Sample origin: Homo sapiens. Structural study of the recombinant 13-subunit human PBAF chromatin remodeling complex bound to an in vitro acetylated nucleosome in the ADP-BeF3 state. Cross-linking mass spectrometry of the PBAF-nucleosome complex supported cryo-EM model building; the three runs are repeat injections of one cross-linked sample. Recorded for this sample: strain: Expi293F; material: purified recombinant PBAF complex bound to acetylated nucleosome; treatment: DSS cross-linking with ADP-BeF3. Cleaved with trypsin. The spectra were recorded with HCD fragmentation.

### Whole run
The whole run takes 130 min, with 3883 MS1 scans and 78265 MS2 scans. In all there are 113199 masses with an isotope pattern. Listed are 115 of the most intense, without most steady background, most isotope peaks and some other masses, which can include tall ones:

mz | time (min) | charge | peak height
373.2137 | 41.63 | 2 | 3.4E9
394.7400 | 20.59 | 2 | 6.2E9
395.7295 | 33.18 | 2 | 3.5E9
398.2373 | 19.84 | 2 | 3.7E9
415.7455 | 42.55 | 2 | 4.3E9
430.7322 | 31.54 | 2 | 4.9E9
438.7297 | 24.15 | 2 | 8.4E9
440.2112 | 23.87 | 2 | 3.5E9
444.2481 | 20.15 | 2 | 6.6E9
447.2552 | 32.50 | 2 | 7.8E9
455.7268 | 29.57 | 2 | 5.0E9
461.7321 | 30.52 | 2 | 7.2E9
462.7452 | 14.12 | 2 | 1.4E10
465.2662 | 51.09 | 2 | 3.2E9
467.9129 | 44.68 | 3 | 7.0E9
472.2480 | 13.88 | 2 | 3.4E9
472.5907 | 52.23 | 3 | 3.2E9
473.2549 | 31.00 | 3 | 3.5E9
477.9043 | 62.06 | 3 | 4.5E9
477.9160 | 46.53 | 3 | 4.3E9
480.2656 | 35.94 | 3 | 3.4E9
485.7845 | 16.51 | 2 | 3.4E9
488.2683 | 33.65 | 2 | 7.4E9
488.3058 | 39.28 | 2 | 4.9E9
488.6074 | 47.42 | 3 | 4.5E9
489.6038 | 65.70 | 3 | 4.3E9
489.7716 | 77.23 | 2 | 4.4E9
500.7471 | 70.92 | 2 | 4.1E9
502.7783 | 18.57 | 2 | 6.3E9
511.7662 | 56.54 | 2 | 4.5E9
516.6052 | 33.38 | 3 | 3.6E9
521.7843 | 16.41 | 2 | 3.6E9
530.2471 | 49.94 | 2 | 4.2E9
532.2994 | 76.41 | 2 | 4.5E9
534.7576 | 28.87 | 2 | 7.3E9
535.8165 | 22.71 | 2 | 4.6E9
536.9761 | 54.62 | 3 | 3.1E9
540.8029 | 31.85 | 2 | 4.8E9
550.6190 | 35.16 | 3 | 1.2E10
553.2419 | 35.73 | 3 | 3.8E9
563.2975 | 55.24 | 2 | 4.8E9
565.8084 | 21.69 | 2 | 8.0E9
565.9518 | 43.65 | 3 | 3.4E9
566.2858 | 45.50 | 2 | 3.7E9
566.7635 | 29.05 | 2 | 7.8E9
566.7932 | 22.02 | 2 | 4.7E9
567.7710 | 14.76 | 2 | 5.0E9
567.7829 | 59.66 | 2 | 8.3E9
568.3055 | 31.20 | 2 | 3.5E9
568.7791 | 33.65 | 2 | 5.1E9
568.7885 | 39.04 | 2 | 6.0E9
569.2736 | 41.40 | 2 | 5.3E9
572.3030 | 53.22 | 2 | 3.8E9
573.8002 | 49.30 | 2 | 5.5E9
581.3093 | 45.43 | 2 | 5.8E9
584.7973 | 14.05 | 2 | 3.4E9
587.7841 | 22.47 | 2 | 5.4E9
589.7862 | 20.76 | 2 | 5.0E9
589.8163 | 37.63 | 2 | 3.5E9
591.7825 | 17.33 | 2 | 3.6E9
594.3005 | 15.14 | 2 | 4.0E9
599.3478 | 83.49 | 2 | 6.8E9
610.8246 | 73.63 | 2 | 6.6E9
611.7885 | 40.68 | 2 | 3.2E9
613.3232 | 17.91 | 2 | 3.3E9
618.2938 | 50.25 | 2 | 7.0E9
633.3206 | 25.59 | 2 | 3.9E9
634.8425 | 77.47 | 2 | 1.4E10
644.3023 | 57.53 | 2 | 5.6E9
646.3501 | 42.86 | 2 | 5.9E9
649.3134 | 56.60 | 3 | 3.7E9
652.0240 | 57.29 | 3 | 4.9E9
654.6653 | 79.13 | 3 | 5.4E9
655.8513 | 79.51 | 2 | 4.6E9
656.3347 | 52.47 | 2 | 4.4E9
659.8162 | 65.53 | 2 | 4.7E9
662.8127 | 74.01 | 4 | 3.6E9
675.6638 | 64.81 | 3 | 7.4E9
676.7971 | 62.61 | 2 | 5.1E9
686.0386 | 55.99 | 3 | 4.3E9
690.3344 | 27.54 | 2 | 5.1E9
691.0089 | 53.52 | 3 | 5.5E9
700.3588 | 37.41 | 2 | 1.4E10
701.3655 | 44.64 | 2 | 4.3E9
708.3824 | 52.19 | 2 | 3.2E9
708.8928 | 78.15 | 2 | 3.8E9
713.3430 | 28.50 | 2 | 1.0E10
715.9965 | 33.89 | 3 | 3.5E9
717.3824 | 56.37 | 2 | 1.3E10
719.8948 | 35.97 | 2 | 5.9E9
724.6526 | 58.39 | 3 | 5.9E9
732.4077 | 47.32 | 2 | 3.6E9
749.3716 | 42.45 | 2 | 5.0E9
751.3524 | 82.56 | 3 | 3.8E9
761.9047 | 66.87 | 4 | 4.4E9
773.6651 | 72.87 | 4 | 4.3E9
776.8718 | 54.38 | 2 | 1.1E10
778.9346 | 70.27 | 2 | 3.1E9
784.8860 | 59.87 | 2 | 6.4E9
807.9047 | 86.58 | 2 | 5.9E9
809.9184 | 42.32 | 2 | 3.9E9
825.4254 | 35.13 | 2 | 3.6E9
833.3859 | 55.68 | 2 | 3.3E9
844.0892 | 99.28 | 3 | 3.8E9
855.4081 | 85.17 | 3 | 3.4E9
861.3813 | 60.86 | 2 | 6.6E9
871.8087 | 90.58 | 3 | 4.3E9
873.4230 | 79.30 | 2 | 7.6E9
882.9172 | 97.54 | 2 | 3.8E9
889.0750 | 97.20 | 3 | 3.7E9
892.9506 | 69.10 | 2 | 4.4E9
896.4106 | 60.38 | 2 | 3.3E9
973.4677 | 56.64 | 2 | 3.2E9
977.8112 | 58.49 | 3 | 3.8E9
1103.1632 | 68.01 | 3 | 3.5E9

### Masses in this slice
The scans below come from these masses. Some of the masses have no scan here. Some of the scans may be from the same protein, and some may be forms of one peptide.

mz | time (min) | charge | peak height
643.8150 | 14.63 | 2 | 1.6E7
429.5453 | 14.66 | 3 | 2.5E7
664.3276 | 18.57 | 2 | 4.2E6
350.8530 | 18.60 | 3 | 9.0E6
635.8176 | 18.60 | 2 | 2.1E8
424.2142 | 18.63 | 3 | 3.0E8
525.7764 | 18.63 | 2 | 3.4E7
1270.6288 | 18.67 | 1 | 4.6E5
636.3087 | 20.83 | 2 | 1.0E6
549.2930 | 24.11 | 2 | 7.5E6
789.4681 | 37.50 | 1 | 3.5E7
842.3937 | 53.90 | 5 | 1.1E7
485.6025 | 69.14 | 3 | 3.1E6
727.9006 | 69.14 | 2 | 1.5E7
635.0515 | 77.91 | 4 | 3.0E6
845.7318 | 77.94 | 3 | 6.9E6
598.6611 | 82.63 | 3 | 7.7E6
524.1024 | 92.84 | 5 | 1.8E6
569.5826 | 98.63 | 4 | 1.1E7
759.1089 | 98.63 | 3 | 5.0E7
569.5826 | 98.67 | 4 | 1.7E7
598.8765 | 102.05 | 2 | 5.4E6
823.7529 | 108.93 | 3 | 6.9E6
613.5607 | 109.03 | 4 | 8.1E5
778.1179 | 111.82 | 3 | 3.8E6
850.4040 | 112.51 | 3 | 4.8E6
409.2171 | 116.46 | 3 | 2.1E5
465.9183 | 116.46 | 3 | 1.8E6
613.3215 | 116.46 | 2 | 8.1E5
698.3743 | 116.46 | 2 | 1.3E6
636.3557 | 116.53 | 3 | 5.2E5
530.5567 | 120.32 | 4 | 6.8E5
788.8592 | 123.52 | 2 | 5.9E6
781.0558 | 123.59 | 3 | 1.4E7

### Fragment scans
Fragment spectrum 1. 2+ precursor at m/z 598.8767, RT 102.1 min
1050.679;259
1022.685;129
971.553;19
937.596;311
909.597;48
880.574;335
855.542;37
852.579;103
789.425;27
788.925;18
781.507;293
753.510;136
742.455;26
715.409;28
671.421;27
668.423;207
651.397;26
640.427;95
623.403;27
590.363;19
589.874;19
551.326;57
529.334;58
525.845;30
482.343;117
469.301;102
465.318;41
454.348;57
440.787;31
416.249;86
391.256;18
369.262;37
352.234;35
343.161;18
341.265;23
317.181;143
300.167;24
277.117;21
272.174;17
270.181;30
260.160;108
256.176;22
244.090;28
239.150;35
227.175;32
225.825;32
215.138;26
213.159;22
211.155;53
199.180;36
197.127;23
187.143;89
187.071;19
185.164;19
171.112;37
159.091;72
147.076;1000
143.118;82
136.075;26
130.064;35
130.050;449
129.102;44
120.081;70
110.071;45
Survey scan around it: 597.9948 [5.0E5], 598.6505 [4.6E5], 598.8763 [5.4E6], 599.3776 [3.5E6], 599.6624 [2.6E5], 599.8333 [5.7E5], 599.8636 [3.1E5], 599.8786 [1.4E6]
Ion assignments: 147.076 is y1, 260.160 is y2, 317.181 is y3, 416.249 is y4, 529.334 is y5, 715.409 is y6, 256.176 is b2, 369.262 is b3, 482.343 is b4, 668.423 is b5, 781.507 is b6, 391.256 is b6++, 880.574 is b7, 440.787 is b7++, 937.596 is b8, 469.301 is b8++, 1050.679 is b9, 525.845 is b9++, 130.050 is y1-NH3, 239.150 is b2-NH3, 352.234 is b3-NH3, 465.318 is b4-NH3, 651.397 is b5-NH3, 341.265 is a3, 454.348 is a4, 640.427 is a5, 753.510 is a6, 852.579 is a7, 909.597 is a8, 1022.685 is a9, 589.874 is p-H2O++, 590.363 is p-NH3++, 143.118 is int GL-CO, 171.112 is int GL, 185.164 is int VL-CO, 199.180 is int LL-CO, 213.159 is int VL, 227.175 is int LL, 270.181 is int LVG, 272.174 is int LW-CO, 300.167 is int LW, 159.091 is imm(W)
Candidate sequences:
#1 RVLLWLVGLQ | 0.99
Source protein: Histone acetyltransferase KAT2A (KAT2A, Q92830)

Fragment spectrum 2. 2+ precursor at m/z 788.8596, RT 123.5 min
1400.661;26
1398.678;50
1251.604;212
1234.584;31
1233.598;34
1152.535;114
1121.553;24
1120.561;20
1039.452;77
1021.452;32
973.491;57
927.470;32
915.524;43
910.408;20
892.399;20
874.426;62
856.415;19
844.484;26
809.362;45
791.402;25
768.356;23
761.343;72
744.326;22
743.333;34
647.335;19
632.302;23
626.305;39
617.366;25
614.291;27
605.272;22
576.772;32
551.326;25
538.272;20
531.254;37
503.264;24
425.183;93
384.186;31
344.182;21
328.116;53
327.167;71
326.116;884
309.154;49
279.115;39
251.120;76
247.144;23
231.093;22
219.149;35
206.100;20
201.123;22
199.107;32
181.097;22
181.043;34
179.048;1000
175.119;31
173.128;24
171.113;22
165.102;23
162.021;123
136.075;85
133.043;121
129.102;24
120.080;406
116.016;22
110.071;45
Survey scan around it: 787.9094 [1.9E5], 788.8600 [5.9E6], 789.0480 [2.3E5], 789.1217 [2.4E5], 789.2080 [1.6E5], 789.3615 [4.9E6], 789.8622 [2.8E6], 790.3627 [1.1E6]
Ion assignments: 179.048 is y1, 326.116 is y2, 425.183 is y3, 538.272 is y4, 768.356 is y6, 279.115 is b2, 605.272 is b5, 809.362 is b7, 910.408 is b8, 1039.452 is b9, 1152.535 is b10, 1251.604 is b11, 1398.678 is b12, 892.399 is b8-H2O, 1233.598 is b11-H2O, 1234.584 is b11-NH3, 251.120 is a2, 171.113 is int PT-CO, 181.097 is int PT-H2O, 199.107 is int PT, 219.149 is int VF-CO, 247.144 is int VF, 309.154 is int PTQ-H2O, 327.167 is int PTQ, 344.182 is int TEI, 384.186 is int PTQG, 531.254 is int PTQGF, 632.302 is int PTQGFT, 120.080 is imm(F), 133.043 is imm(C(cam))
Candidate sequences:
#1 MFPTQGFTEIVFC(+57.02) | 0.99
Source protein: Histone acetyltransferase KAT2A (KAT2A, Q92830)

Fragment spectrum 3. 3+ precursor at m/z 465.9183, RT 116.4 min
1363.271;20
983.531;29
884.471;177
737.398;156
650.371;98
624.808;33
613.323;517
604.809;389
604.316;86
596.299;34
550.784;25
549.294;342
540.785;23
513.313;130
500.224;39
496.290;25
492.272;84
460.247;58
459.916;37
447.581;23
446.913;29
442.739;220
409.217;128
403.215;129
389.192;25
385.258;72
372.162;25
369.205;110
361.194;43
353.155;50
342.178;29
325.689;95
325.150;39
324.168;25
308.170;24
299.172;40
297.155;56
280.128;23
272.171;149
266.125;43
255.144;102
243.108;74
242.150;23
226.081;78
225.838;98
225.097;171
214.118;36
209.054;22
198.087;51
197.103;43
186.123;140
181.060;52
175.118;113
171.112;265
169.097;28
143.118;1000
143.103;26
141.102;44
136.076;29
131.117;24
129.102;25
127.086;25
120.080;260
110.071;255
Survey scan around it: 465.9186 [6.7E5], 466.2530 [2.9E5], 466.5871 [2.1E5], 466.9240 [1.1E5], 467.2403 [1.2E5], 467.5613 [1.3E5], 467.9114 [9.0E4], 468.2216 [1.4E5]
Ion assignments: 175.118 is y1, 272.171 is y2, 385.258 is y3, 513.313 is y4, 650.371 is y5, 325.689 is y5++, 737.398 is y6, 369.205 is y6++, 884.471 is y7, 442.739 is y7++, 983.531 is y8, 492.272 is y8++, 549.294 is y9++, 613.323 is y10++, 409.217 is y10+++, 446.913 is y11+++, 171.112 is b2, 299.172 is b3, 255.144 is y2-NH3, 496.290 is y4-NH3, 540.785 is y9-NH3++, 604.316 is y10-H2O++, 604.809 is y10-NH3++, 143.118 is a2, 459.916 is p-H2O+++, 460.247 is p-NH3+++, 186.123 is int NV-CO, 197.103 is int SH-CO, 214.118 is int NV, 225.097 is int SH, 242.150 is int LQ, 243.108 is int QN, 266.125 is int HQ, 342.178 is int QNV, 353.155 is int SHQ, 500.224 is int FSHQ, 110.071 is imm(H), 120.080 is imm(F)
Candidate sequences:
#1 GLQNVFSHQLPR | 0.99
Source protein: Histone acetyltransferase KAT2A (KAT2A, Q92830) (or a close relative)

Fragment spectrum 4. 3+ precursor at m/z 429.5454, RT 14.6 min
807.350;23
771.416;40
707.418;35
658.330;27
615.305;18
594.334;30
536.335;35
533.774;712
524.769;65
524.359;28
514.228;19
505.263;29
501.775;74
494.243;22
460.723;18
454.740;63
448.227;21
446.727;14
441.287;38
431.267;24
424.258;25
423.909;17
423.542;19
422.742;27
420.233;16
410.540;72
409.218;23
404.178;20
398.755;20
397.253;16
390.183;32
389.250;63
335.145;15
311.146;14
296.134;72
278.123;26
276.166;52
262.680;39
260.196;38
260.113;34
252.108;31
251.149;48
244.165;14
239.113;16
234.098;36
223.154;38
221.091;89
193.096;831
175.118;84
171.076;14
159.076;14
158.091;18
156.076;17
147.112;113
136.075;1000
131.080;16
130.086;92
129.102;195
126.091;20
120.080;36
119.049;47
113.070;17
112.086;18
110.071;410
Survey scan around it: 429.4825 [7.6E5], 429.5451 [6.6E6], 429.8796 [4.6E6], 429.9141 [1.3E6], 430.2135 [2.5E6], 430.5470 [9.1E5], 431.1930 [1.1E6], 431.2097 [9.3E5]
Ion assignments: 147.112 is y1, 260.196 is y2, 397.253 is y3, 658.330 is y5, 771.416 is y6, 454.740 is y7++, 505.263 is y8++, 533.774 is y9++, 615.305 is y10++, 410.540 is y10+++, 221.091 is b2, 129.102 is y1-H2O, 130.086 is y1-NH3, 594.334 is y5-CH4SO, 707.418 is y6-CH4SO, 422.742 is y7-CH4SO++, 501.775 is y9-CH4SO++, 524.769 is y9-H2O++, 193.096 is a2, 423.542 is p-H2O+++, 131.080 is int GT-CO, 159.076 is int GT, 223.154 is int HL-CO, 239.113 is int TH, 251.149 is int HL, 252.108 is int NH, 278.123 is int GTH-H2O, 296.134 is int GTH, 409.218 is int GTHL, 110.071 is imm(H), 136.075 is imm(Y)
Candidate sequences:
#1 GYGTHLM(+15.99)NHLK | 0.99
Source protein: Histone acetyltransferase KAT2A (KAT2A, Q92830) (or a close relative)

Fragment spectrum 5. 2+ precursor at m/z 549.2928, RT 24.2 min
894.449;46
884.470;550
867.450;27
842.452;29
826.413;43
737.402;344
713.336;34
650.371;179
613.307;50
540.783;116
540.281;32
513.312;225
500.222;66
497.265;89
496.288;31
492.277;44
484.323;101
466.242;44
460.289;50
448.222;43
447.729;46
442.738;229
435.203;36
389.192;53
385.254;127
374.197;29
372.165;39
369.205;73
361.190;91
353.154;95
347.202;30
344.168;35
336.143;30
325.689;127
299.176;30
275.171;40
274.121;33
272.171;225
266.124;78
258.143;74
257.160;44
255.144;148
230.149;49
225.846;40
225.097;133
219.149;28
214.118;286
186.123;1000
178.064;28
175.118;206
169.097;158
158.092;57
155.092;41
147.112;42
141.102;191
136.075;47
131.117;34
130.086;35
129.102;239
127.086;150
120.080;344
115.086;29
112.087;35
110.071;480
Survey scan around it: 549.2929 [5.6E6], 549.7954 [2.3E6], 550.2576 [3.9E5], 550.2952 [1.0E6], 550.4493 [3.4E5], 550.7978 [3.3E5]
Relative to scan 3, this peptide measures about 298.16 Da lighter. Shared peaks include that scan's y4, y5, y5++, y6, y6++, y7, y7++ and y8++.
Ion assignments: 175.118 is y1, 272.171 is y2, 385.254 is y3, 513.312 is y4, 257.160 is y4++, 650.371 is y5, 325.689 is y5++, 737.402 is y6, 369.205 is y6++, 884.470 is y7, 442.738 is y7++, 492.277 is y8++, 214.118 is b2, 361.190 is b3, 448.222 is b4, 713.336 is b6, 826.413 is b7, 158.092 is y1-NH3, 255.144 is y2-NH3, 496.288 is y4-NH3, 867.450 is y7-NH3, 186.123 is a2, 540.783 is p-NH3++, 225.097 is int SH, 266.124 is int HQ, 353.154 is int SHQ, 372.165 is int FSH, 466.242 is int SHQL, 500.222 is int FSHQ, 110.071 is imm(H), 112.087 is imm(R-NH3), 120.080 is imm(F)
Candidate sequences:
#1 NVFSHQLPR | 0.99
Source protein: Histone acetyltransferase KAT2A (KAT2A, Q92830) (or a close relative)

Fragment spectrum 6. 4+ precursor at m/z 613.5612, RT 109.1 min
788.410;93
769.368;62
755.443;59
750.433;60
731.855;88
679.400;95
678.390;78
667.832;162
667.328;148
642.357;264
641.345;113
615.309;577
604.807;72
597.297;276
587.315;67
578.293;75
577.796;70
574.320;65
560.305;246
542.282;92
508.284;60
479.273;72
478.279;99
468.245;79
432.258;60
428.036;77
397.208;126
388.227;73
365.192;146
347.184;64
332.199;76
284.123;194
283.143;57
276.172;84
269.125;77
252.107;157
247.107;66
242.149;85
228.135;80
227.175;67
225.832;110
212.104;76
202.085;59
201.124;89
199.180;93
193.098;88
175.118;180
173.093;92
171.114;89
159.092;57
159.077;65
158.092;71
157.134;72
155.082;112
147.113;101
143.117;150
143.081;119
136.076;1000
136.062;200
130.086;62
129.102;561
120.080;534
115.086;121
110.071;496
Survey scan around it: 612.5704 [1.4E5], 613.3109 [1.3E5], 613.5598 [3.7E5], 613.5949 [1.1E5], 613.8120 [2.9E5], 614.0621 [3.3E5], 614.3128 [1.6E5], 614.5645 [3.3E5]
Ion assignments: 147.113 is y1, 642.357 is y5, 755.443 is y6, 252.107 is b2, 365.192 is b3, 478.279 is b4, 641.345 is b5, 788.410 is b6, 667.328 is b11++, 731.855 is b12++, 129.102 is y1-H2O, 130.086 is y1-NH3, 347.184 is b3-H2O, 242.149 is int AIG, 110.071 is imm(H), 120.080 is imm(F), 136.076 is imm(Y), 667.832 is b11++ iso1
Candidate sequences:
#1 HNILYFLTYAD(-18.01)EYAIGYFKK | 0.40
#2 HNILYFLT(-18.01)YADEYAIGYFKK | 0.40
#3 HNILYFLTYADE(-18.01)YAIGYFKK | 0.05
Positional isomers that this scan does not fully resolve.
Source protein: Histone acetyltransferase KAT2A (KAT2A, Q92830)

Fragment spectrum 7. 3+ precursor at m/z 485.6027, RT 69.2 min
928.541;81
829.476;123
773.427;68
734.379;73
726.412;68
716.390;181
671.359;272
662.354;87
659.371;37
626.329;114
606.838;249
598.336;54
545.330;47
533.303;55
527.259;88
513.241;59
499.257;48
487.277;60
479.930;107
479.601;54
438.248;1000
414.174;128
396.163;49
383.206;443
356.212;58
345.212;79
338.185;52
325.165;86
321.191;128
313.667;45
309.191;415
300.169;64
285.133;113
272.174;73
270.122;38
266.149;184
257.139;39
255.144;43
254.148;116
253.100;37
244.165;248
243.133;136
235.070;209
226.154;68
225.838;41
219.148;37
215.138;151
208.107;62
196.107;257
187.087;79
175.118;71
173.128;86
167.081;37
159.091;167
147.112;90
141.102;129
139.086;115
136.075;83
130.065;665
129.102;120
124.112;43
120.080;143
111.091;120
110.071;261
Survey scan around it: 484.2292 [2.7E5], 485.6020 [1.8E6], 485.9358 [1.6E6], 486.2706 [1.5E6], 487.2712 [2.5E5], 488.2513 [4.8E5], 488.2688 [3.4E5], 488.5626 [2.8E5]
Ion assignments: 147.112 is y1, 244.165 is y2, 345.212 is y3, 545.330 is y5, 659.371 is y6, 716.390 is y7, 829.476 is y8, 928.541 is y9, 533.303 is y10++, 606.838 is y11++, 671.359 is y12++, 243.133 is b2, 527.259 is b4, 626.329 is b5, 313.667 is b5++, 499.257 is b9++, 129.102 is y1-H2O, 226.154 is y2-H2O, 662.354 is y12-H2O++, 215.138 is a2, 598.336 is a5, 479.601 is p-H2O+++, 479.930 is p-NH3+++, 396.163 is int EFH-H2O, 414.174 is int EFH, 513.241 is int EFHV, 110.071 is imm(H), 120.080 is imm(F)
Candidate sequences:
#1 IEFHVIGNSLTPK | 0.99
Source protein: Histone acetyltransferase KAT2A (KAT2A, Q92830)

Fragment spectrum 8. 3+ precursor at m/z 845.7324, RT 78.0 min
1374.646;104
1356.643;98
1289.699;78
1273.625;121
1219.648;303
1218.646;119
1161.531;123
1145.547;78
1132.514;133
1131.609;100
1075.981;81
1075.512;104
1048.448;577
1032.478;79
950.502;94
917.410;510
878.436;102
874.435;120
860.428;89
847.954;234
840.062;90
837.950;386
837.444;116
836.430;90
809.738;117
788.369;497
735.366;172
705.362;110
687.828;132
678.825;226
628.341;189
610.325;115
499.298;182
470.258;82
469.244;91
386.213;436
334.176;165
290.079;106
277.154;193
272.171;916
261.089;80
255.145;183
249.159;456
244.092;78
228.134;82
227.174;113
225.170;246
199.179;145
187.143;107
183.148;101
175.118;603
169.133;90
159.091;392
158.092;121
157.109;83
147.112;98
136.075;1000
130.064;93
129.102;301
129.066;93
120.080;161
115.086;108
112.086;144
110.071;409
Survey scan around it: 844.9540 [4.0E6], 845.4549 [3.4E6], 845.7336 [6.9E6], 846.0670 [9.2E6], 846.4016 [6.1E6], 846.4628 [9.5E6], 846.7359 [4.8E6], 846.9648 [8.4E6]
Ion assignments: 175.118 is y1, 272.171 is y2, 386.213 is y3, 499.298 is y4, 628.341 is y5, 788.369 is y6, 917.410 is y7, 1048.448 is y8, 1161.531 is y9, 277.154 is b2, 334.176 is b3, 610.325 is b5, 1145.547 is b9, 1374.646 is b12, 687.828 is b12++, 1132.514 is b19++, 157.109 is y1-H2O, 158.092 is y1-NH3, 255.145 is y2-NH3, 1356.643 is b12-H2O, 678.825 is b12-H2O++, 735.366 is b13-H2O++, 249.159 is a2, 840.062 is p-NH3+++, 129.066 is int GA, 228.134 is int LN, 261.089 is int ME, 290.079 is int EC(+57.02), 112.086 is imm(R-NH3), 136.075 is imm(Y)
Candidate sequences:
#1 YLGYIKDYEGATLMEC(+57.02)ELNPR | 0.99
Source protein: Histone acetyltransferase KAT2A (KAT2A, Q92830)

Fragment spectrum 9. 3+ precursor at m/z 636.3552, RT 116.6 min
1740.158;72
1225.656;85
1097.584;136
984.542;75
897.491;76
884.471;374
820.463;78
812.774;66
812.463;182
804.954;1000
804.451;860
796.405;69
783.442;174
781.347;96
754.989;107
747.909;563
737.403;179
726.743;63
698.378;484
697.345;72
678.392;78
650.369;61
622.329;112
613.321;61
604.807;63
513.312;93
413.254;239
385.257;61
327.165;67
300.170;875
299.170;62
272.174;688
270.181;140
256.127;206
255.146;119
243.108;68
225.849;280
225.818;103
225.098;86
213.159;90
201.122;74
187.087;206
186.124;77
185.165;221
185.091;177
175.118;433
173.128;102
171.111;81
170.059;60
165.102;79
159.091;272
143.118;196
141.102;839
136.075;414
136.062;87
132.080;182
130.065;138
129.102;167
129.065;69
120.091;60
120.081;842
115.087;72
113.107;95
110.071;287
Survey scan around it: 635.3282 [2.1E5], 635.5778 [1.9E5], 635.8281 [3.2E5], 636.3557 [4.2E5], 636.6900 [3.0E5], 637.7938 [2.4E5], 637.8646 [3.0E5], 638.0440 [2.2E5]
Relative to scan 3, this peptide measures about 511.31 Da heavier. The peaks in common include that scan's y1, y2, y3, y4, y5, y6, y7 and y10++. Moved by the same mass, divided by the ion's charge: that scan's y7++ to 698.378 (y12++ here).
Ion assignments: 175.118 is y1, 272.174 is y2, 385.257 is y3, 513.312 is y4, 650.369 is y5, 737.403 is y6, 884.471 is y7, 1097.584 is y9, 613.321 is y10++, 698.378 is y12++, 747.909 is y13++, 804.451 is y14++, 897.491 is y15++, 300.170 is b2, 413.254 is b3, 255.146 is y2-NH3, 604.807 is y10-NH3++, 143.118 is int GL-CO, 171.111 is int GL, 185.165 is int LV-CO, 213.159 is int LV, 225.098 is int SH, 243.108 is int QN, 270.181 is int LVG, 299.170 is int GLQ, 110.071 is imm(H), 120.081 is imm(F), 159.091 is imm(W), 804.954 is y14++ iso1
Candidate sequences:
#1 LWLVGLQNVFSHQLPR | 0.99
Source protein: Histone acetyltransferase KAT2A (KAT2A, Q92830)

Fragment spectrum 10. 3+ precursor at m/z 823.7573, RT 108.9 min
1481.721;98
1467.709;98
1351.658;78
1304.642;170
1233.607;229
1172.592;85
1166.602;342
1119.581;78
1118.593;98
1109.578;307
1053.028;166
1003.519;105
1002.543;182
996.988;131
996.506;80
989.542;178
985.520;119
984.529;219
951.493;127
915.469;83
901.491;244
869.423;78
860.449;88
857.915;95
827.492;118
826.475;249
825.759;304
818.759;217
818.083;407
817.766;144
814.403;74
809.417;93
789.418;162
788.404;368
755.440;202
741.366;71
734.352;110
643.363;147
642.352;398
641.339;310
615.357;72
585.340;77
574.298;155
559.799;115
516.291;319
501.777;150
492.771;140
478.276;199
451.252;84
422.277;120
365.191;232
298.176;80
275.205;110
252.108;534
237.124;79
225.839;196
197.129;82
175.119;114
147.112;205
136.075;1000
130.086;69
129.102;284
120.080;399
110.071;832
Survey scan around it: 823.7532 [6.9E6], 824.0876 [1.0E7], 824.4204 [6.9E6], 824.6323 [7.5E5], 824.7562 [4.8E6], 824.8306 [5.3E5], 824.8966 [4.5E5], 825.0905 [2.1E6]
Ion assignments: 147.112 is y1, 275.205 is y2, 422.277 is y3, 585.340 is y4, 642.352 is y5, 755.440 is y6, 826.475 is y7, 989.542 is y8, 1118.593 is y9, 559.799 is y9++, 1233.607 is y10, 1304.642 is y11, 1467.709 is y12, 734.352 is y12++, 996.506 is y16++, 1053.028 is y17++, 1109.578 is y18++, 1166.602 is y19++, 252.108 is b2, 365.191 is b3, 478.276 is b4, 641.339 is b5, 788.404 is b6, 901.491 is b7, 451.252 is b7++, 1002.543 is b8, 501.777 is b8++, 1351.658 is b11, 857.915 is b14++, 129.102 is y1-H2O, 130.086 is y1-NH3, 984.529 is b8-H2O, 985.520 is b8-NH3, 492.771 is b8-H2O++, 574.298 is b9-H2O++, 817.766 is p-H2O+++, 818.083 is p-NH3+++, 110.071 is imm(H), 120.080 is imm(F), 136.075 is imm(Y)
Candidate sequences:
#1 HNILYFLTYADEYAIGYFKK | 0.90
Source protein: Histone acetyltransferase KAT2A (KAT2A, Q92830)

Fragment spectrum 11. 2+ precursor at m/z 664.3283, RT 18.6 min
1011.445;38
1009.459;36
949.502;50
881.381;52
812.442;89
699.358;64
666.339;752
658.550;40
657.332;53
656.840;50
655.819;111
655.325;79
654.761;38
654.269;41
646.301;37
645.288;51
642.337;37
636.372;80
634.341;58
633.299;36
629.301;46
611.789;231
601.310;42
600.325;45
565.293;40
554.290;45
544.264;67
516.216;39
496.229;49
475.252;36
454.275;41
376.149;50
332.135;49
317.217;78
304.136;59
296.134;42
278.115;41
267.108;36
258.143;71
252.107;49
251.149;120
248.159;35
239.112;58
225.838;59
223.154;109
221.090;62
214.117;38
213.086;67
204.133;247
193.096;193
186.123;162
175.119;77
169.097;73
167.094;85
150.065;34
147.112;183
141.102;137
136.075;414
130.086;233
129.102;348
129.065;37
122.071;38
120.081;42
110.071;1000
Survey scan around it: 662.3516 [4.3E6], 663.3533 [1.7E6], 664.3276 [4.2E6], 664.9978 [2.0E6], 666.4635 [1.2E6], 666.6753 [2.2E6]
Ion assignments: no assignments
Candidate sequences: no confident match

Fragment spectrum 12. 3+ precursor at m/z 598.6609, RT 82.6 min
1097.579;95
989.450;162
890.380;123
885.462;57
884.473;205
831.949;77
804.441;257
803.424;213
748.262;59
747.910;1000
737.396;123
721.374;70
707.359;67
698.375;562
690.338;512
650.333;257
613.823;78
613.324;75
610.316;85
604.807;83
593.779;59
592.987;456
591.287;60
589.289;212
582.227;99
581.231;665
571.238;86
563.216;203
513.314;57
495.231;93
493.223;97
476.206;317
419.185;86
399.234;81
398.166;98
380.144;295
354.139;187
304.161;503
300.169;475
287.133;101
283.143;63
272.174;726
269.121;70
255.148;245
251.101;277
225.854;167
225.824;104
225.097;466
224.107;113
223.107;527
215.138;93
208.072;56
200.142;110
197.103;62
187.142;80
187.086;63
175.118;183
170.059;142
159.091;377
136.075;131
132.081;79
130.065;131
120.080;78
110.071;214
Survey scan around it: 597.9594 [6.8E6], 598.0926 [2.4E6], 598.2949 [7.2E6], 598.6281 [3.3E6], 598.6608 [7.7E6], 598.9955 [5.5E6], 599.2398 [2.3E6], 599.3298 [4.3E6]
Compared with scan 9, the neutral mass is about 113.08 Da lighter. Recurring here: scan 9's y4, y6, y7, y9, y10++, y12++, y13++ and y14++. Shifted by that mass: that scan's b3 to 300.169 (b2 here).
Ion assignments: 175.118 is y1, 272.174 is y2, 513.314 is y4, 737.396 is y6, 884.473 is y7, 1097.579 is y9, 613.324 is y10++, 698.375 is y12++, 747.910 is y13++, 804.441 is y14++, 300.169 is b2, 399.234 is b3, 255.148 is y2-NH3, 604.807 is y10-NH3++, 592.987 is p-NH3+++, 197.103 is int SH-CO, 225.097 is int SH, 110.071 is imm(H), 120.080 is imm(F), 159.091 is imm(W), 613.823 is y10++ iso1
Candidate sequences:
#1 WLVGLQNVFSHQLPR | 0.99
Source protein: Histone acetyltransferase KAT2A (KAT2A, Q92830) (or a close relative)

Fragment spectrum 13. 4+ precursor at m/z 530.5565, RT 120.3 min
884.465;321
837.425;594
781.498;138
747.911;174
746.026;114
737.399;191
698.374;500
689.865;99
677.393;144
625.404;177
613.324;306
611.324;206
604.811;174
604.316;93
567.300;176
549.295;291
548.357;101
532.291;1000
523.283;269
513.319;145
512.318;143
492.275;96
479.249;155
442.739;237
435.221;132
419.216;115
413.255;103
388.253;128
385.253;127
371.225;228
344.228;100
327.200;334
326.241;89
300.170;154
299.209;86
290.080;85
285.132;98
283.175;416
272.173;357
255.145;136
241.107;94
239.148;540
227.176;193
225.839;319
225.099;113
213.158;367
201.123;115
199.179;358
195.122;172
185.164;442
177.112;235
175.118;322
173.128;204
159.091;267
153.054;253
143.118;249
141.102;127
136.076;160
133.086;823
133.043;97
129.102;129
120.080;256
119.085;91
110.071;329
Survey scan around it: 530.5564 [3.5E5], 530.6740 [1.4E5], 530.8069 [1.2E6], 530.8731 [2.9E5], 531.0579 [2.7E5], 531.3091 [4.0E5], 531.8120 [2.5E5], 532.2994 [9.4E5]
Against scan 9, the neutral mass is about 212.15 Da heavier. The peaks in common include that scan's y2, y3, y4, y6, y7, y10++, y12++ and y13++. Moved by the same mass: scan 9's b2 to 512.318 (b4 here), b3 to 625.404 (b5 here).
Ion assignments: 175.118 is y1, 272.173 is y2, 385.253 is y3, 513.319 is y4, 737.399 is y6, 884.465 is y7, 442.739 is y7++, 492.275 is y8++, 549.295 is y9++, 613.324 is y10++, 698.374 is y12++, 747.911 is y13++, 213.158 is b2, 326.241 is b3, 512.318 is b4, 625.404 is b5, 781.498 is b7, 255.145 is y2-NH3, 604.316 is y10-H2O++, 604.811 is y10-NH3++, 689.865 is y12-NH3++, 185.164 is a2, 413.255 is int LLW, 110.071 is imm(H), 120.080 is imm(F), 159.091 is imm(W)
Candidate sequences:
#1 VLLWLVGLQNVFSHQLPR | 0.99
Source protein: Histone acetyltransferase KAT2A (KAT2A, Q92830)

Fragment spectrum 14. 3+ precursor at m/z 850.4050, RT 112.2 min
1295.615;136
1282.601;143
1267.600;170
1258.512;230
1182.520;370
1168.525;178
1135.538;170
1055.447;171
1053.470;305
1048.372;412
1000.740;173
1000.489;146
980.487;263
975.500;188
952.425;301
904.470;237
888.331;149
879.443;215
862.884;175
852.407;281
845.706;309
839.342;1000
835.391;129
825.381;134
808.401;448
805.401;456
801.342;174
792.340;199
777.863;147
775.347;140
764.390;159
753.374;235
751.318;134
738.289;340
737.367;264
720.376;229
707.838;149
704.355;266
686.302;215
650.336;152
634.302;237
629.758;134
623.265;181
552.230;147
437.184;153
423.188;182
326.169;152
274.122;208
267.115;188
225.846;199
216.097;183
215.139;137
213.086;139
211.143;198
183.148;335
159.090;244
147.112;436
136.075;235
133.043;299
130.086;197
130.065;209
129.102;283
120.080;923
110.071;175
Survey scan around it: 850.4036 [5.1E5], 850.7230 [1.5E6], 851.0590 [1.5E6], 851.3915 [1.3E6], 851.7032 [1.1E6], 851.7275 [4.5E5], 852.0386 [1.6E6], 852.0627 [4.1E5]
Ion assignments: 147.112 is y1, 704.355 is y6, 805.401 is y7, 904.470 is y8, 975.500 is y9, 1135.538 is y10, 1282.601 is y11, 1055.447 is b9, 1168.525 is b10, 1267.600 is b11, 129.102 is y1-H2O, 130.086 is y1-NH3, 267.115 is a2, 120.080 is imm(F), 133.043 is imm(C(cam))
Candidate sequences:
#1 M(+15.99)FPTQGFTEIVFC(+57.02)AVTSNEQVK | 0.90
Source protein: Histone acetyltransferase KAT2A (KAT2A, Q92830)
Another precursor seems to contribute: LC(+57.02)YVALDFEQEMATAASSSSLEK, charge 3, m/z 850.73; its peaks: 274.122 is b2, 437.184 is b3, 650.336 is y6, 720.376 is b6, 737.367 is y7, 808.401 is y8, 879.443 is y9, 980.487 is y10

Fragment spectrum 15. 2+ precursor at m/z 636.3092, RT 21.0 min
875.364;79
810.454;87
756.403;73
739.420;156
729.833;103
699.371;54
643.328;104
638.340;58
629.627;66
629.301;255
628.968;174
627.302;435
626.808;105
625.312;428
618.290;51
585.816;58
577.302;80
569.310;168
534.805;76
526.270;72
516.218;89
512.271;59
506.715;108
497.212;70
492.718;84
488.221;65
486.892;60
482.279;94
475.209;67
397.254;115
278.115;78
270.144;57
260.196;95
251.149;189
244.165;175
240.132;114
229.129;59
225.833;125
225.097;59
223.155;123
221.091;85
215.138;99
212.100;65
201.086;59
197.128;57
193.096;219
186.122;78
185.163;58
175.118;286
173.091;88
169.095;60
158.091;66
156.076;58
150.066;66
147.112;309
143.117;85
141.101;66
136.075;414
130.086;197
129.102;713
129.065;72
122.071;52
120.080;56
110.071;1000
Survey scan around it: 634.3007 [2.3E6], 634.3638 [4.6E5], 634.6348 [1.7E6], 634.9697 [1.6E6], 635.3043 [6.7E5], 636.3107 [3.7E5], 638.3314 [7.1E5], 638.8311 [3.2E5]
Against scan 4, this peptide measures about 15.01 Da lighter. The peaks in common include scan 4's b2, y1, y2 and y3. Moved by the same mass, divided by the ion's charge: that scan's y6 to 756.403, y9++ to 526.270.
Ion assignments: 147.112 is y1, 260.196 is y2, 397.254 is y3, 756.403 is y6, 526.270 is y9++, 221.091 is b2, 278.115 is b3, 516.218 is b5, 629.301 is b6, 875.364 is b8, 506.715 is b9++, 129.102 is y1-H2O, 130.086 is y1-NH3, 193.096 is a2, 488.221 is a5, 627.302 is p-H2O++, 223.155 is int HL-CO, 251.149 is int HL, 497.212 is int HLMN(+0.98), 110.071 is imm(H), 136.075 is imm(Y)
Candidate sequences:
#1 GYGTHLMN(+0.98)HLK | 0.98
Source protein: Histone acetyltransferase KAT2A (KAT2A, Q92830) (or a close relative)

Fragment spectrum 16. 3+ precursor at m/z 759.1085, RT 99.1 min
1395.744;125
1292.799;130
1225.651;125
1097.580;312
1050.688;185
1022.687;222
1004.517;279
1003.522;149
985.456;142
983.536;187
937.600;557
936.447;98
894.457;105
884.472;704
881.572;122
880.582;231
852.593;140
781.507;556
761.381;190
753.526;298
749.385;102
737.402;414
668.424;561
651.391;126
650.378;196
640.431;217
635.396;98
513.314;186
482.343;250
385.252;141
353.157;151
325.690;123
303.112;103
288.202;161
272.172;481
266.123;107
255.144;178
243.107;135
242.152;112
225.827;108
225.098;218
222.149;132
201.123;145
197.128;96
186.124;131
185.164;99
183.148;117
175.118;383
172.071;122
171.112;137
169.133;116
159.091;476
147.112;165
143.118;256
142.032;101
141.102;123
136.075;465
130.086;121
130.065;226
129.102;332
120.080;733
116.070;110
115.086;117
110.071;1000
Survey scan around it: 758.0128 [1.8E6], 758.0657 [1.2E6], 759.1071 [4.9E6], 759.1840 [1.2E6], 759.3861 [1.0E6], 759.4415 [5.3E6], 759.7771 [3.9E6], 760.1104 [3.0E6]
Relative to scan 13, the neutral mass is about 156.11 Da heavier. The peaks in common include scan 13's y1, y2, y3, y4, y6 and y7. Shifted by that mass: that scan's b3 to 482.343 (b4 here), b4 to 668.424 (b5 here), b5 to 781.507 (b6 here), b7 to 937.600 (b8 here).
Ion assignments: 175.118 is y1, 272.172 is y2, 385.252 is y3, 513.314 is y4, 650.378 is y5, 325.690 is y5++, 737.402 is y6, 884.472 is y7, 983.536 is y8, 1097.580 is y9, 1225.651 is y10, 1395.744 is y12, 482.343 is b4, 668.424 is b5, 781.507 is b6, 880.582 is b7, 937.600 is b8, 1050.688 is b9, 1292.799 is b11, 255.144 is y2-NH3, 120.080 is b2-NH3++, 651.391 is b5-NH3, 640.431 is a5, 1022.687 is a9, 143.118 is int GL-CO, 171.112 is int GL, 225.098 is int SH, 242.152 is int LQ, 243.107 is int QN, 266.123 is int HQ, 353.157 is int SHQ, 110.071 is imm(H), 159.091 is imm(W)
Candidate sequences:
#1 RVLLWLVGLQNVFSHQLPR | 0.99
Source protein: Histone acetyltransferase KAT2A (KAT2A, Q92830)

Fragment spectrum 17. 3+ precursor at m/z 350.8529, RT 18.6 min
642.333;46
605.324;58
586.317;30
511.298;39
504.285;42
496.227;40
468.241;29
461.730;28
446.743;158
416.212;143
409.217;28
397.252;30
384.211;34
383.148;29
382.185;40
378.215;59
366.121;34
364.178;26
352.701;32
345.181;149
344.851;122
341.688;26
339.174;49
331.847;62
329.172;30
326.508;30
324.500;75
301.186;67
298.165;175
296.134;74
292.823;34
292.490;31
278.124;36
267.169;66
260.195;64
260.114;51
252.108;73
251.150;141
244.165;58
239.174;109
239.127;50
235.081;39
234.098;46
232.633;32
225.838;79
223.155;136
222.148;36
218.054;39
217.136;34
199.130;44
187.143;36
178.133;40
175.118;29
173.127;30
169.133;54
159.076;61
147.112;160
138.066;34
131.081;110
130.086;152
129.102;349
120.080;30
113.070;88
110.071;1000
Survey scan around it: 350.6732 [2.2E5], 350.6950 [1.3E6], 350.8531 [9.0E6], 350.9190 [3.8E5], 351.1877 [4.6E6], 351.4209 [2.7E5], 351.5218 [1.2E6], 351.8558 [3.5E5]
Compared with scan 15, this peptide measures about 221.07 Da lighter. Recurring here: that scan's y1, y2 and y3.
Ion assignments: 147.112 is y1, 260.195 is y2, 397.252 is y3, 199.130 is y3++, 511.298 is y4, 642.333 is y5, 378.215 is y6++, 446.743 is y7++, 298.165 is y7+++, 331.847 is y8+++, 159.076 is b2, 296.134 is b3, 409.217 is b4, 129.102 is y1-H2O, 130.086 is y1-NH3, 278.124 is b3-H2O, 131.081 is a2, 344.851 is p-H2O+++, 345.181 is p-NH3+++, 223.155 is int HL-CO, 251.150 is int HL, 252.108 is int NH, 383.148 is int MNH, 110.071 is imm(H)
Candidate sequences:
#1 GTHLMNHLK | 0.99
Source protein: Histone acetyltransferase KAT2A (KAT2A, Q92830) (or a close relative)

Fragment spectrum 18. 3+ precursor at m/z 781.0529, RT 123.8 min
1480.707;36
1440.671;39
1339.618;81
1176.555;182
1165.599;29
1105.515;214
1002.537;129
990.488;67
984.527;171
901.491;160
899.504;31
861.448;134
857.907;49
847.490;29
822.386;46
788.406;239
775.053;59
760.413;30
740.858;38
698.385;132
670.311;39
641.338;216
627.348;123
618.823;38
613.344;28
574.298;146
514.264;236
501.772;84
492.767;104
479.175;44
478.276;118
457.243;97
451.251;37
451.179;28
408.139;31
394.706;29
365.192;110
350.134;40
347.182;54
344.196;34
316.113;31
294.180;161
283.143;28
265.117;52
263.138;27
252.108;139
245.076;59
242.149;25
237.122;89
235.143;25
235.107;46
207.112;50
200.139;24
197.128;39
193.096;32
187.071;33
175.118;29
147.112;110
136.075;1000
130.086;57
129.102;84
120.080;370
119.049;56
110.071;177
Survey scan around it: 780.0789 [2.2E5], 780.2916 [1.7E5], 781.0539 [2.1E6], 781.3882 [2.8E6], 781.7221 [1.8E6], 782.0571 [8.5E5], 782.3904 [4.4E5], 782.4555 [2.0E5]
Against scan 10, the neutral mass is about 128.11 Da lighter. The peaks in common include that scan's b5, b6, b7, b7++, b8, b8++, b14++ and y1. Moved by the same mass: scan 10's y8 to 861.448 (y7 here), y9 to 990.488 (y8 here), y10 to 1105.515 (y9 here), y11 to 1176.555 (y10 here), y12 to 1339.618 (y11 here).
Ion assignments: 147.112 is y1, 294.180 is y2, 457.243 is y3, 514.264 is y4, 627.348 is y5, 698.385 is y6, 861.448 is y7, 990.488 is y8, 1105.515 is y9, 1176.555 is y10, 1339.618 is y11, 670.311 is y11++, 1440.671 is y12, 252.108 is b2, 365.192 is b3, 478.276 is b4, 641.338 is b5, 788.406 is b6, 394.706 is b6++, 901.491 is b7, 451.251 is b7++, 1002.537 is b8, 501.772 is b8++, 1165.599 is b9, 618.823 is b10++, 1480.707 is b12, 740.858 is b12++, 822.386 is b13++, 857.907 is b14++, 129.102 is y1-H2O, 130.086 is y1-NH3, 347.182 is b3-H2O, 984.527 is b8-H2O, 492.767 is b8-H2O++, 574.298 is b9-H2O++, 613.344 is a5, 760.413 is a6, 775.053 is p-H2O+++, 187.071 is int AD, 207.112 is int YA-CO, 235.107 is int YA, 237.122 is int TY-CO, 242.149 is int AIG, 245.076 is int DE, 265.117 is int TY, 316.113 is int ADE, 350.134 is int YAD, 408.139 is int DEY, 451.179 is int TYAD, 479.175 is int YADE, 110.071 is imm(H), 120.080 is imm(F), 136.075 is imm(Y)
Candidate sequences:
#1 HNILYFLTYADEYAIGYFK | 0.99
Source protein: Histone acetyltransferase KAT2A (KAT2A, Q92830)

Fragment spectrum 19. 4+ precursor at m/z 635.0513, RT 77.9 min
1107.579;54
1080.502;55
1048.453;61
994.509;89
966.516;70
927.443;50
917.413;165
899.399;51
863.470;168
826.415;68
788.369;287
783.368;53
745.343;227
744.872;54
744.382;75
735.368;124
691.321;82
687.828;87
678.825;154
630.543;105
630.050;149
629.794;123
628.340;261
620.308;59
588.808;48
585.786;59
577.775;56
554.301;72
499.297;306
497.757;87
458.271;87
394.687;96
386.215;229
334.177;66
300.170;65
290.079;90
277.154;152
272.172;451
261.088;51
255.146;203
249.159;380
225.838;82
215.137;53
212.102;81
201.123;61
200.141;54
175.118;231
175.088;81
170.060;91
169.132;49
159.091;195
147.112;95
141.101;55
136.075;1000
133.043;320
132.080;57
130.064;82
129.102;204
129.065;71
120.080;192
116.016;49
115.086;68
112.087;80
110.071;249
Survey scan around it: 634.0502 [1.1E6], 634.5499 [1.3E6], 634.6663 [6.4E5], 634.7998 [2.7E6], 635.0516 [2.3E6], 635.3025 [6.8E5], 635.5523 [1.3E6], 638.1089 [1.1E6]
Ion assignments: 175.118 is y1, 272.172 is y2, 386.215 is y3, 499.297 is y4, 628.340 is y5, 788.369 is y6, 394.687 is y6++, 917.413 is y7, 1048.453 is y8, 899.399 is y15++, 277.154 is b2, 334.177 is b3, 687.828 is b12++, 744.382 is b13++, 255.146 is y2-NH3, 678.825 is b12-H2O++, 735.368 is b13-H2O++, 249.159 is a2, 630.050 is p-H2O++++, 129.065 is int GA, 212.102 is int NP, 215.137 is int TL, 261.088 is int ME, 290.079 is int EC(+57.02), 112.087 is imm(R-NH3), 133.043 is imm(C(cam)), 136.075 is imm(Y)
Candidate sequences:
#1 YLGYIKDYEGATLMEC(+57.02)ELNPR isolated at M+2 | 0.99
Source protein: Histone acetyltransferase KAT2A (KAT2A, Q92830)

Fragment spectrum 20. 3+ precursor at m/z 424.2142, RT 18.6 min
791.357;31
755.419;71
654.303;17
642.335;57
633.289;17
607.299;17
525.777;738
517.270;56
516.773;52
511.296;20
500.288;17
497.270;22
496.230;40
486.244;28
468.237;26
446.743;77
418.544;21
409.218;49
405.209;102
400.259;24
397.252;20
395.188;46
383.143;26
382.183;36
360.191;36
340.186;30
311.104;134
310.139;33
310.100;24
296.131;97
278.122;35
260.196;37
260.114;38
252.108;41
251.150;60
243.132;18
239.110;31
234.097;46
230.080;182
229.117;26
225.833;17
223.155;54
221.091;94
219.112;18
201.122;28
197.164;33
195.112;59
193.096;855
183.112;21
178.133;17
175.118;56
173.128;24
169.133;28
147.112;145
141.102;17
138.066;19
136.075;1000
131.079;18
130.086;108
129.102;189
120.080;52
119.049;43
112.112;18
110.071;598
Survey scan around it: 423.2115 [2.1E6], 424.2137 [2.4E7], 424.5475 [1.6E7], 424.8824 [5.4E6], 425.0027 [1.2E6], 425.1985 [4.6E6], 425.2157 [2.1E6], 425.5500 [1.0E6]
Against scan 15, the neutral mass is about 0.98 Da lighter. Recurring here: scan 15's b2, y1, y2 and y3. Shifted by that mass, divided by the ion's charge: scan 15's y6 to 755.419, y9++ to 525.777.
Ion assignments: 147.112 is y1, 260.196 is y2, 397.252 is y3, 511.296 is y4, 642.335 is y5, 755.419 is y6, 446.743 is y7++, 497.270 is y8++, 525.777 is y9++, 405.209 is y10+++, 221.091 is b2, 129.102 is y1-H2O, 130.086 is y1-NH3, 516.773 is y9-H2O++, 193.096 is a2, 223.155 is int HL-CO, 239.110 is int TH, 251.150 is int HL, 252.108 is int NH, 278.122 is int GTH-H2O, 296.131 is int GTH, 409.218 is int GTHL, 496.230 is int HLMN, 110.071 is imm(H), 136.075 is imm(Y), 517.270 is y9-H2O++ iso1
Candidate sequences:
#1 GYGTHLMNHLK | 0.99
Source protein: Histone acetyltransferase KAT2A (KAT2A, Q92830) (or a close relative)

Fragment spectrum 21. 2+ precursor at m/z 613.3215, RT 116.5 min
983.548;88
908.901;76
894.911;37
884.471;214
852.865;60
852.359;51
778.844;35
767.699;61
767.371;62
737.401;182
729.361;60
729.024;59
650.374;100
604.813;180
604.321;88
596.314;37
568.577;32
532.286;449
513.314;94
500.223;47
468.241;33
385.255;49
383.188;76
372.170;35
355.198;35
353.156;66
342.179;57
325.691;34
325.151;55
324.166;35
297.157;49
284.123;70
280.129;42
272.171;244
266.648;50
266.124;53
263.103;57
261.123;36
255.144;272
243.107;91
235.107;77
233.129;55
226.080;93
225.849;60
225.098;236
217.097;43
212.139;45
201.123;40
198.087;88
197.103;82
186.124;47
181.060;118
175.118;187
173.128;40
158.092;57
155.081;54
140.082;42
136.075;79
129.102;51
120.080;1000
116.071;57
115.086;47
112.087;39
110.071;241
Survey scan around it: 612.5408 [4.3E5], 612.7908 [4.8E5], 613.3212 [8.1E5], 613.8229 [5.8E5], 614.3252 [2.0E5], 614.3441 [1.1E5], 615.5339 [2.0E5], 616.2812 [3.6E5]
Compared with scan 5, this peptide measures about 128.06 Da heavier. Shared peaks include that scan's y1, y2, y3, y4, y5, y5++, y6 and y7. Shifted by that mass: that scan's b2 to 342.179 (b3 here).
Ion assignments: 175.118 is y1, 272.171 is y2, 385.255 is y3, 513.314 is y4, 650.374 is y5, 325.691 is y5++, 737.401 is y6, 884.471 is y7, 983.548 is y8, 243.107 is b2, 342.179 is b3, 158.092 is y1-NH3, 255.144 is y2-NH3, 225.098 is b2-H2O, 226.080 is b2-NH3, 324.166 is b3-H2O, 325.151 is b3-NH3, 604.321 is p-H2O++, 604.813 is p-NH3++, 217.097 is int FS-H2O, 235.107 is int FS, 266.124 is int HQ, 353.156 is int SHQ, 500.223 is int FSHQ, 110.071 is imm(H), 112.087 is imm(R-NH3), 120.080 is imm(F)
Candidate sequences:
#1 QNVFSHQLPR | 0.99
Source protein: Histone acetyltransferase KAT2A (KAT2A, Q92830) (or a close relative)

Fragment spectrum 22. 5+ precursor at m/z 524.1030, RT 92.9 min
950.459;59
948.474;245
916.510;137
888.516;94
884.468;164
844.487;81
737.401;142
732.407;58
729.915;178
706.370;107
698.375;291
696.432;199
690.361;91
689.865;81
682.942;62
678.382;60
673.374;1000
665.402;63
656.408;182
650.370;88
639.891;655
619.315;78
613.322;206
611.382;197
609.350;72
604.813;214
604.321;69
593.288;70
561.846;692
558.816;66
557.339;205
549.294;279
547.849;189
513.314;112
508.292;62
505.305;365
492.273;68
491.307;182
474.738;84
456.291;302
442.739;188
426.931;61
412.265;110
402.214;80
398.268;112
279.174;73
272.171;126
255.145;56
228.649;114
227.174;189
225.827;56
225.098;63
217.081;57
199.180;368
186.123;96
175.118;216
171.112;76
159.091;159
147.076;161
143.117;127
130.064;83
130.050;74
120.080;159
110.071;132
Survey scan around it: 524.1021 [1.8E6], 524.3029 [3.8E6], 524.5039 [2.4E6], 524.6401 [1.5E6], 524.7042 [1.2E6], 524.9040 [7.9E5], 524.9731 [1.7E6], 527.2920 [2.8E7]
Against scan 16, this peptide measures about 341.17 Da heavier. Shared peaks include that scan's y1, y2, y4, y5, y6 and y7.
Ion assignments: 175.118 is y1, 272.171 is y2, 513.314 is y4, 650.370 is y5, 737.401 is y6, 884.468 is y7, 442.739 is y7++, 492.273 is y8++, 549.294 is y9++, 613.322 is y10++, 698.375 is y12++, 412.265 is b7++, 505.305 is b8++, 561.846 is b9++, 611.382 is b10++, 639.891 is b11++, 426.931 is b11+++, 696.432 is b12++, 255.145 is y2-NH3, 604.321 is y10-H2O++, 604.813 is y10-NH3++, 689.865 is y12-NH3++, 143.117 is int GL-CO, 171.112 is int GL, 199.180 is int LL-CO, 225.098 is int SH, 227.174 is int LL, 110.071 is imm(H), 120.080 is imm(F), 159.091 is imm(W), 690.361 is y12-NH3++ iso1
Candidate sequences:
#1 ANRRVLLWLVGLQNVFSHQLPR | 0.99
Source protein: Histone acetyltransferase KAT2A (KAT2A, Q92830)

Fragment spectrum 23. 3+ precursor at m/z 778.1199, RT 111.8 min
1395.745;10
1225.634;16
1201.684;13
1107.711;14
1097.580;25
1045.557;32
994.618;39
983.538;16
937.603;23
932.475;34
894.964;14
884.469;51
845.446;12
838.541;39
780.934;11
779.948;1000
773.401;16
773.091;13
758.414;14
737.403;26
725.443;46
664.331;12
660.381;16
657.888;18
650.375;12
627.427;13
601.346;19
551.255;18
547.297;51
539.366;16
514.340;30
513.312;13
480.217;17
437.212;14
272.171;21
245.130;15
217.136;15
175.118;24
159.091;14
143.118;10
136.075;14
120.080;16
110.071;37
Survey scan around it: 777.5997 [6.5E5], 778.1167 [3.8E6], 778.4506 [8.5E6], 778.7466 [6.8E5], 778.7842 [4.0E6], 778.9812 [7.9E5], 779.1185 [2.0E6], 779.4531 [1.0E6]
Ion assignments: 175.118 is y1, 272.171 is y2, 513.312 is y4, 650.375 is y5, 737.403 is y6, 884.469 is y7, 983.538 is y8, 1097.580 is y9, 1225.634 is y10, 1395.745 is y12, 539.366 is b4, 725.443 is b5, 937.603 is b7, 994.618 is b8, 1107.711 is b9, 110.071 is imm(H), 120.080 is imm(F), 159.091 is imm(W)
Candidate sequences:
#1 (+57.02)-RVLLWLVGLQNVFSHQLPR | 0.35
Source protein: Histone acetyltransferase KAT2A (KAT2A, Q92830), if the peptide is right

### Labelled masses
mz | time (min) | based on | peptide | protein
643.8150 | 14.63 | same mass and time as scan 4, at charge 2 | GYGTHLM(+15.99)NHLK | KAT2A (or a close relative)
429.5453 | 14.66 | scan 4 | GYGTHLM(+15.99)NHLK | KAT2A (or a close relative)
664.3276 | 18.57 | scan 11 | unlabelled | -
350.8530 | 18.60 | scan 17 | GTHLMNHLK | KAT2A (or a close relative)
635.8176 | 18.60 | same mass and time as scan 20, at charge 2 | GYGTHLMNHLK | KAT2A (or a close relative)
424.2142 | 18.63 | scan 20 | GYGTHLMNHLK | KAT2A (or a close relative)
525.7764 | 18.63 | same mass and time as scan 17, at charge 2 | GTHLMNHLK | KAT2A (or a close relative)
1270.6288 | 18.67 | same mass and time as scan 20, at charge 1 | GYGTHLMNHLK | KAT2A (or a close relative)
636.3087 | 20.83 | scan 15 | GYGTHLMN(+0.98)HLK | KAT2A (or a close relative)
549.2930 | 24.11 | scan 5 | NVFSHQLPR | KAT2A (or a close relative)
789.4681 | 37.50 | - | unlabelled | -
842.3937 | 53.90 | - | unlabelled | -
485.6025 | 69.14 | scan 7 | IEFHVIGNSLTPK | KAT2A
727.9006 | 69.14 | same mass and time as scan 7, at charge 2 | IEFHVIGNSLTPK | KAT2A
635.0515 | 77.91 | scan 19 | YLGYIKDYEGATLMEC(+57.02)ELNPR isolated at M+2 | KAT2A
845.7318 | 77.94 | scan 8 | YLGYIKDYEGATLMEC(+57.02)ELNPR | KAT2A
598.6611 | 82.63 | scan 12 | WLVGLQNVFSHQLPR | KAT2A (or a close relative)
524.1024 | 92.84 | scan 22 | ANRRVLLWLVGLQNVFSHQLPR | KAT2A
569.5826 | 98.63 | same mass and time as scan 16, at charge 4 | RVLLWLVGLQNVFSHQLPR | KAT2A
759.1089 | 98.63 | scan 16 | RVLLWLVGLQNVFSHQLPR | KAT2A
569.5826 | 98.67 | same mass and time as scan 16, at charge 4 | RVLLWLVGLQNVFSHQLPR | KAT2A
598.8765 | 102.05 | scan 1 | RVLLWLVGLQ | KAT2A
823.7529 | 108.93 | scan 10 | HNILYFLTYADEYAIGYFKK | KAT2A
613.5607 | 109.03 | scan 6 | HNILYFLTYAD(-18.01)EYAIGYFKK (site uncertain) | KAT2A
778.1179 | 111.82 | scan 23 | (+57.02)-RVLLWLVGLQNVFSHQLPR (only a guess) | KAT2A, if the peptide is right
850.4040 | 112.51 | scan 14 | M(+15.99)FPTQGFTEIVFC(+57.02)AVTSNEQVK | KAT2A
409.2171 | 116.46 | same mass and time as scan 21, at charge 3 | QNVFSHQLPR | KAT2A (or a close relative)
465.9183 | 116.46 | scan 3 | GLQNVFSHQLPR | KAT2A (or a close relative)
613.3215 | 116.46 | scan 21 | QNVFSHQLPR | KAT2A (or a close relative)
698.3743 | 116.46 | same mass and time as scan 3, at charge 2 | GLQNVFSHQLPR | KAT2A (or a close relative)
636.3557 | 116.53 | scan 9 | LWLVGLQNVFSHQLPR | KAT2A
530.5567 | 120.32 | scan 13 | VLLWLVGLQNVFSHQLPR | KAT2A
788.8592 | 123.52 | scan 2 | MFPTQGFTEIVFC(+57.02) | KAT2A
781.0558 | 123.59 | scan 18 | HNILYFLTYADEYAIGYFK | KAT2A

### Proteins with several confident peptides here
- Scans 1, 2, 3, 4, 5, 6, 7, 8, 9, 10, 12, 13, 14, 15, 16, 17, 18, 19, 20, 21 and 22: 17 peptides of Histone acetyltransferase KAT2A (KAT2A, Q92830). These scans cover residues 499-533, 567-599, 605-624 and 638-658 of its 837 residues. 6 of the peptides could also come from a close relative. Scan 23 may belong here too.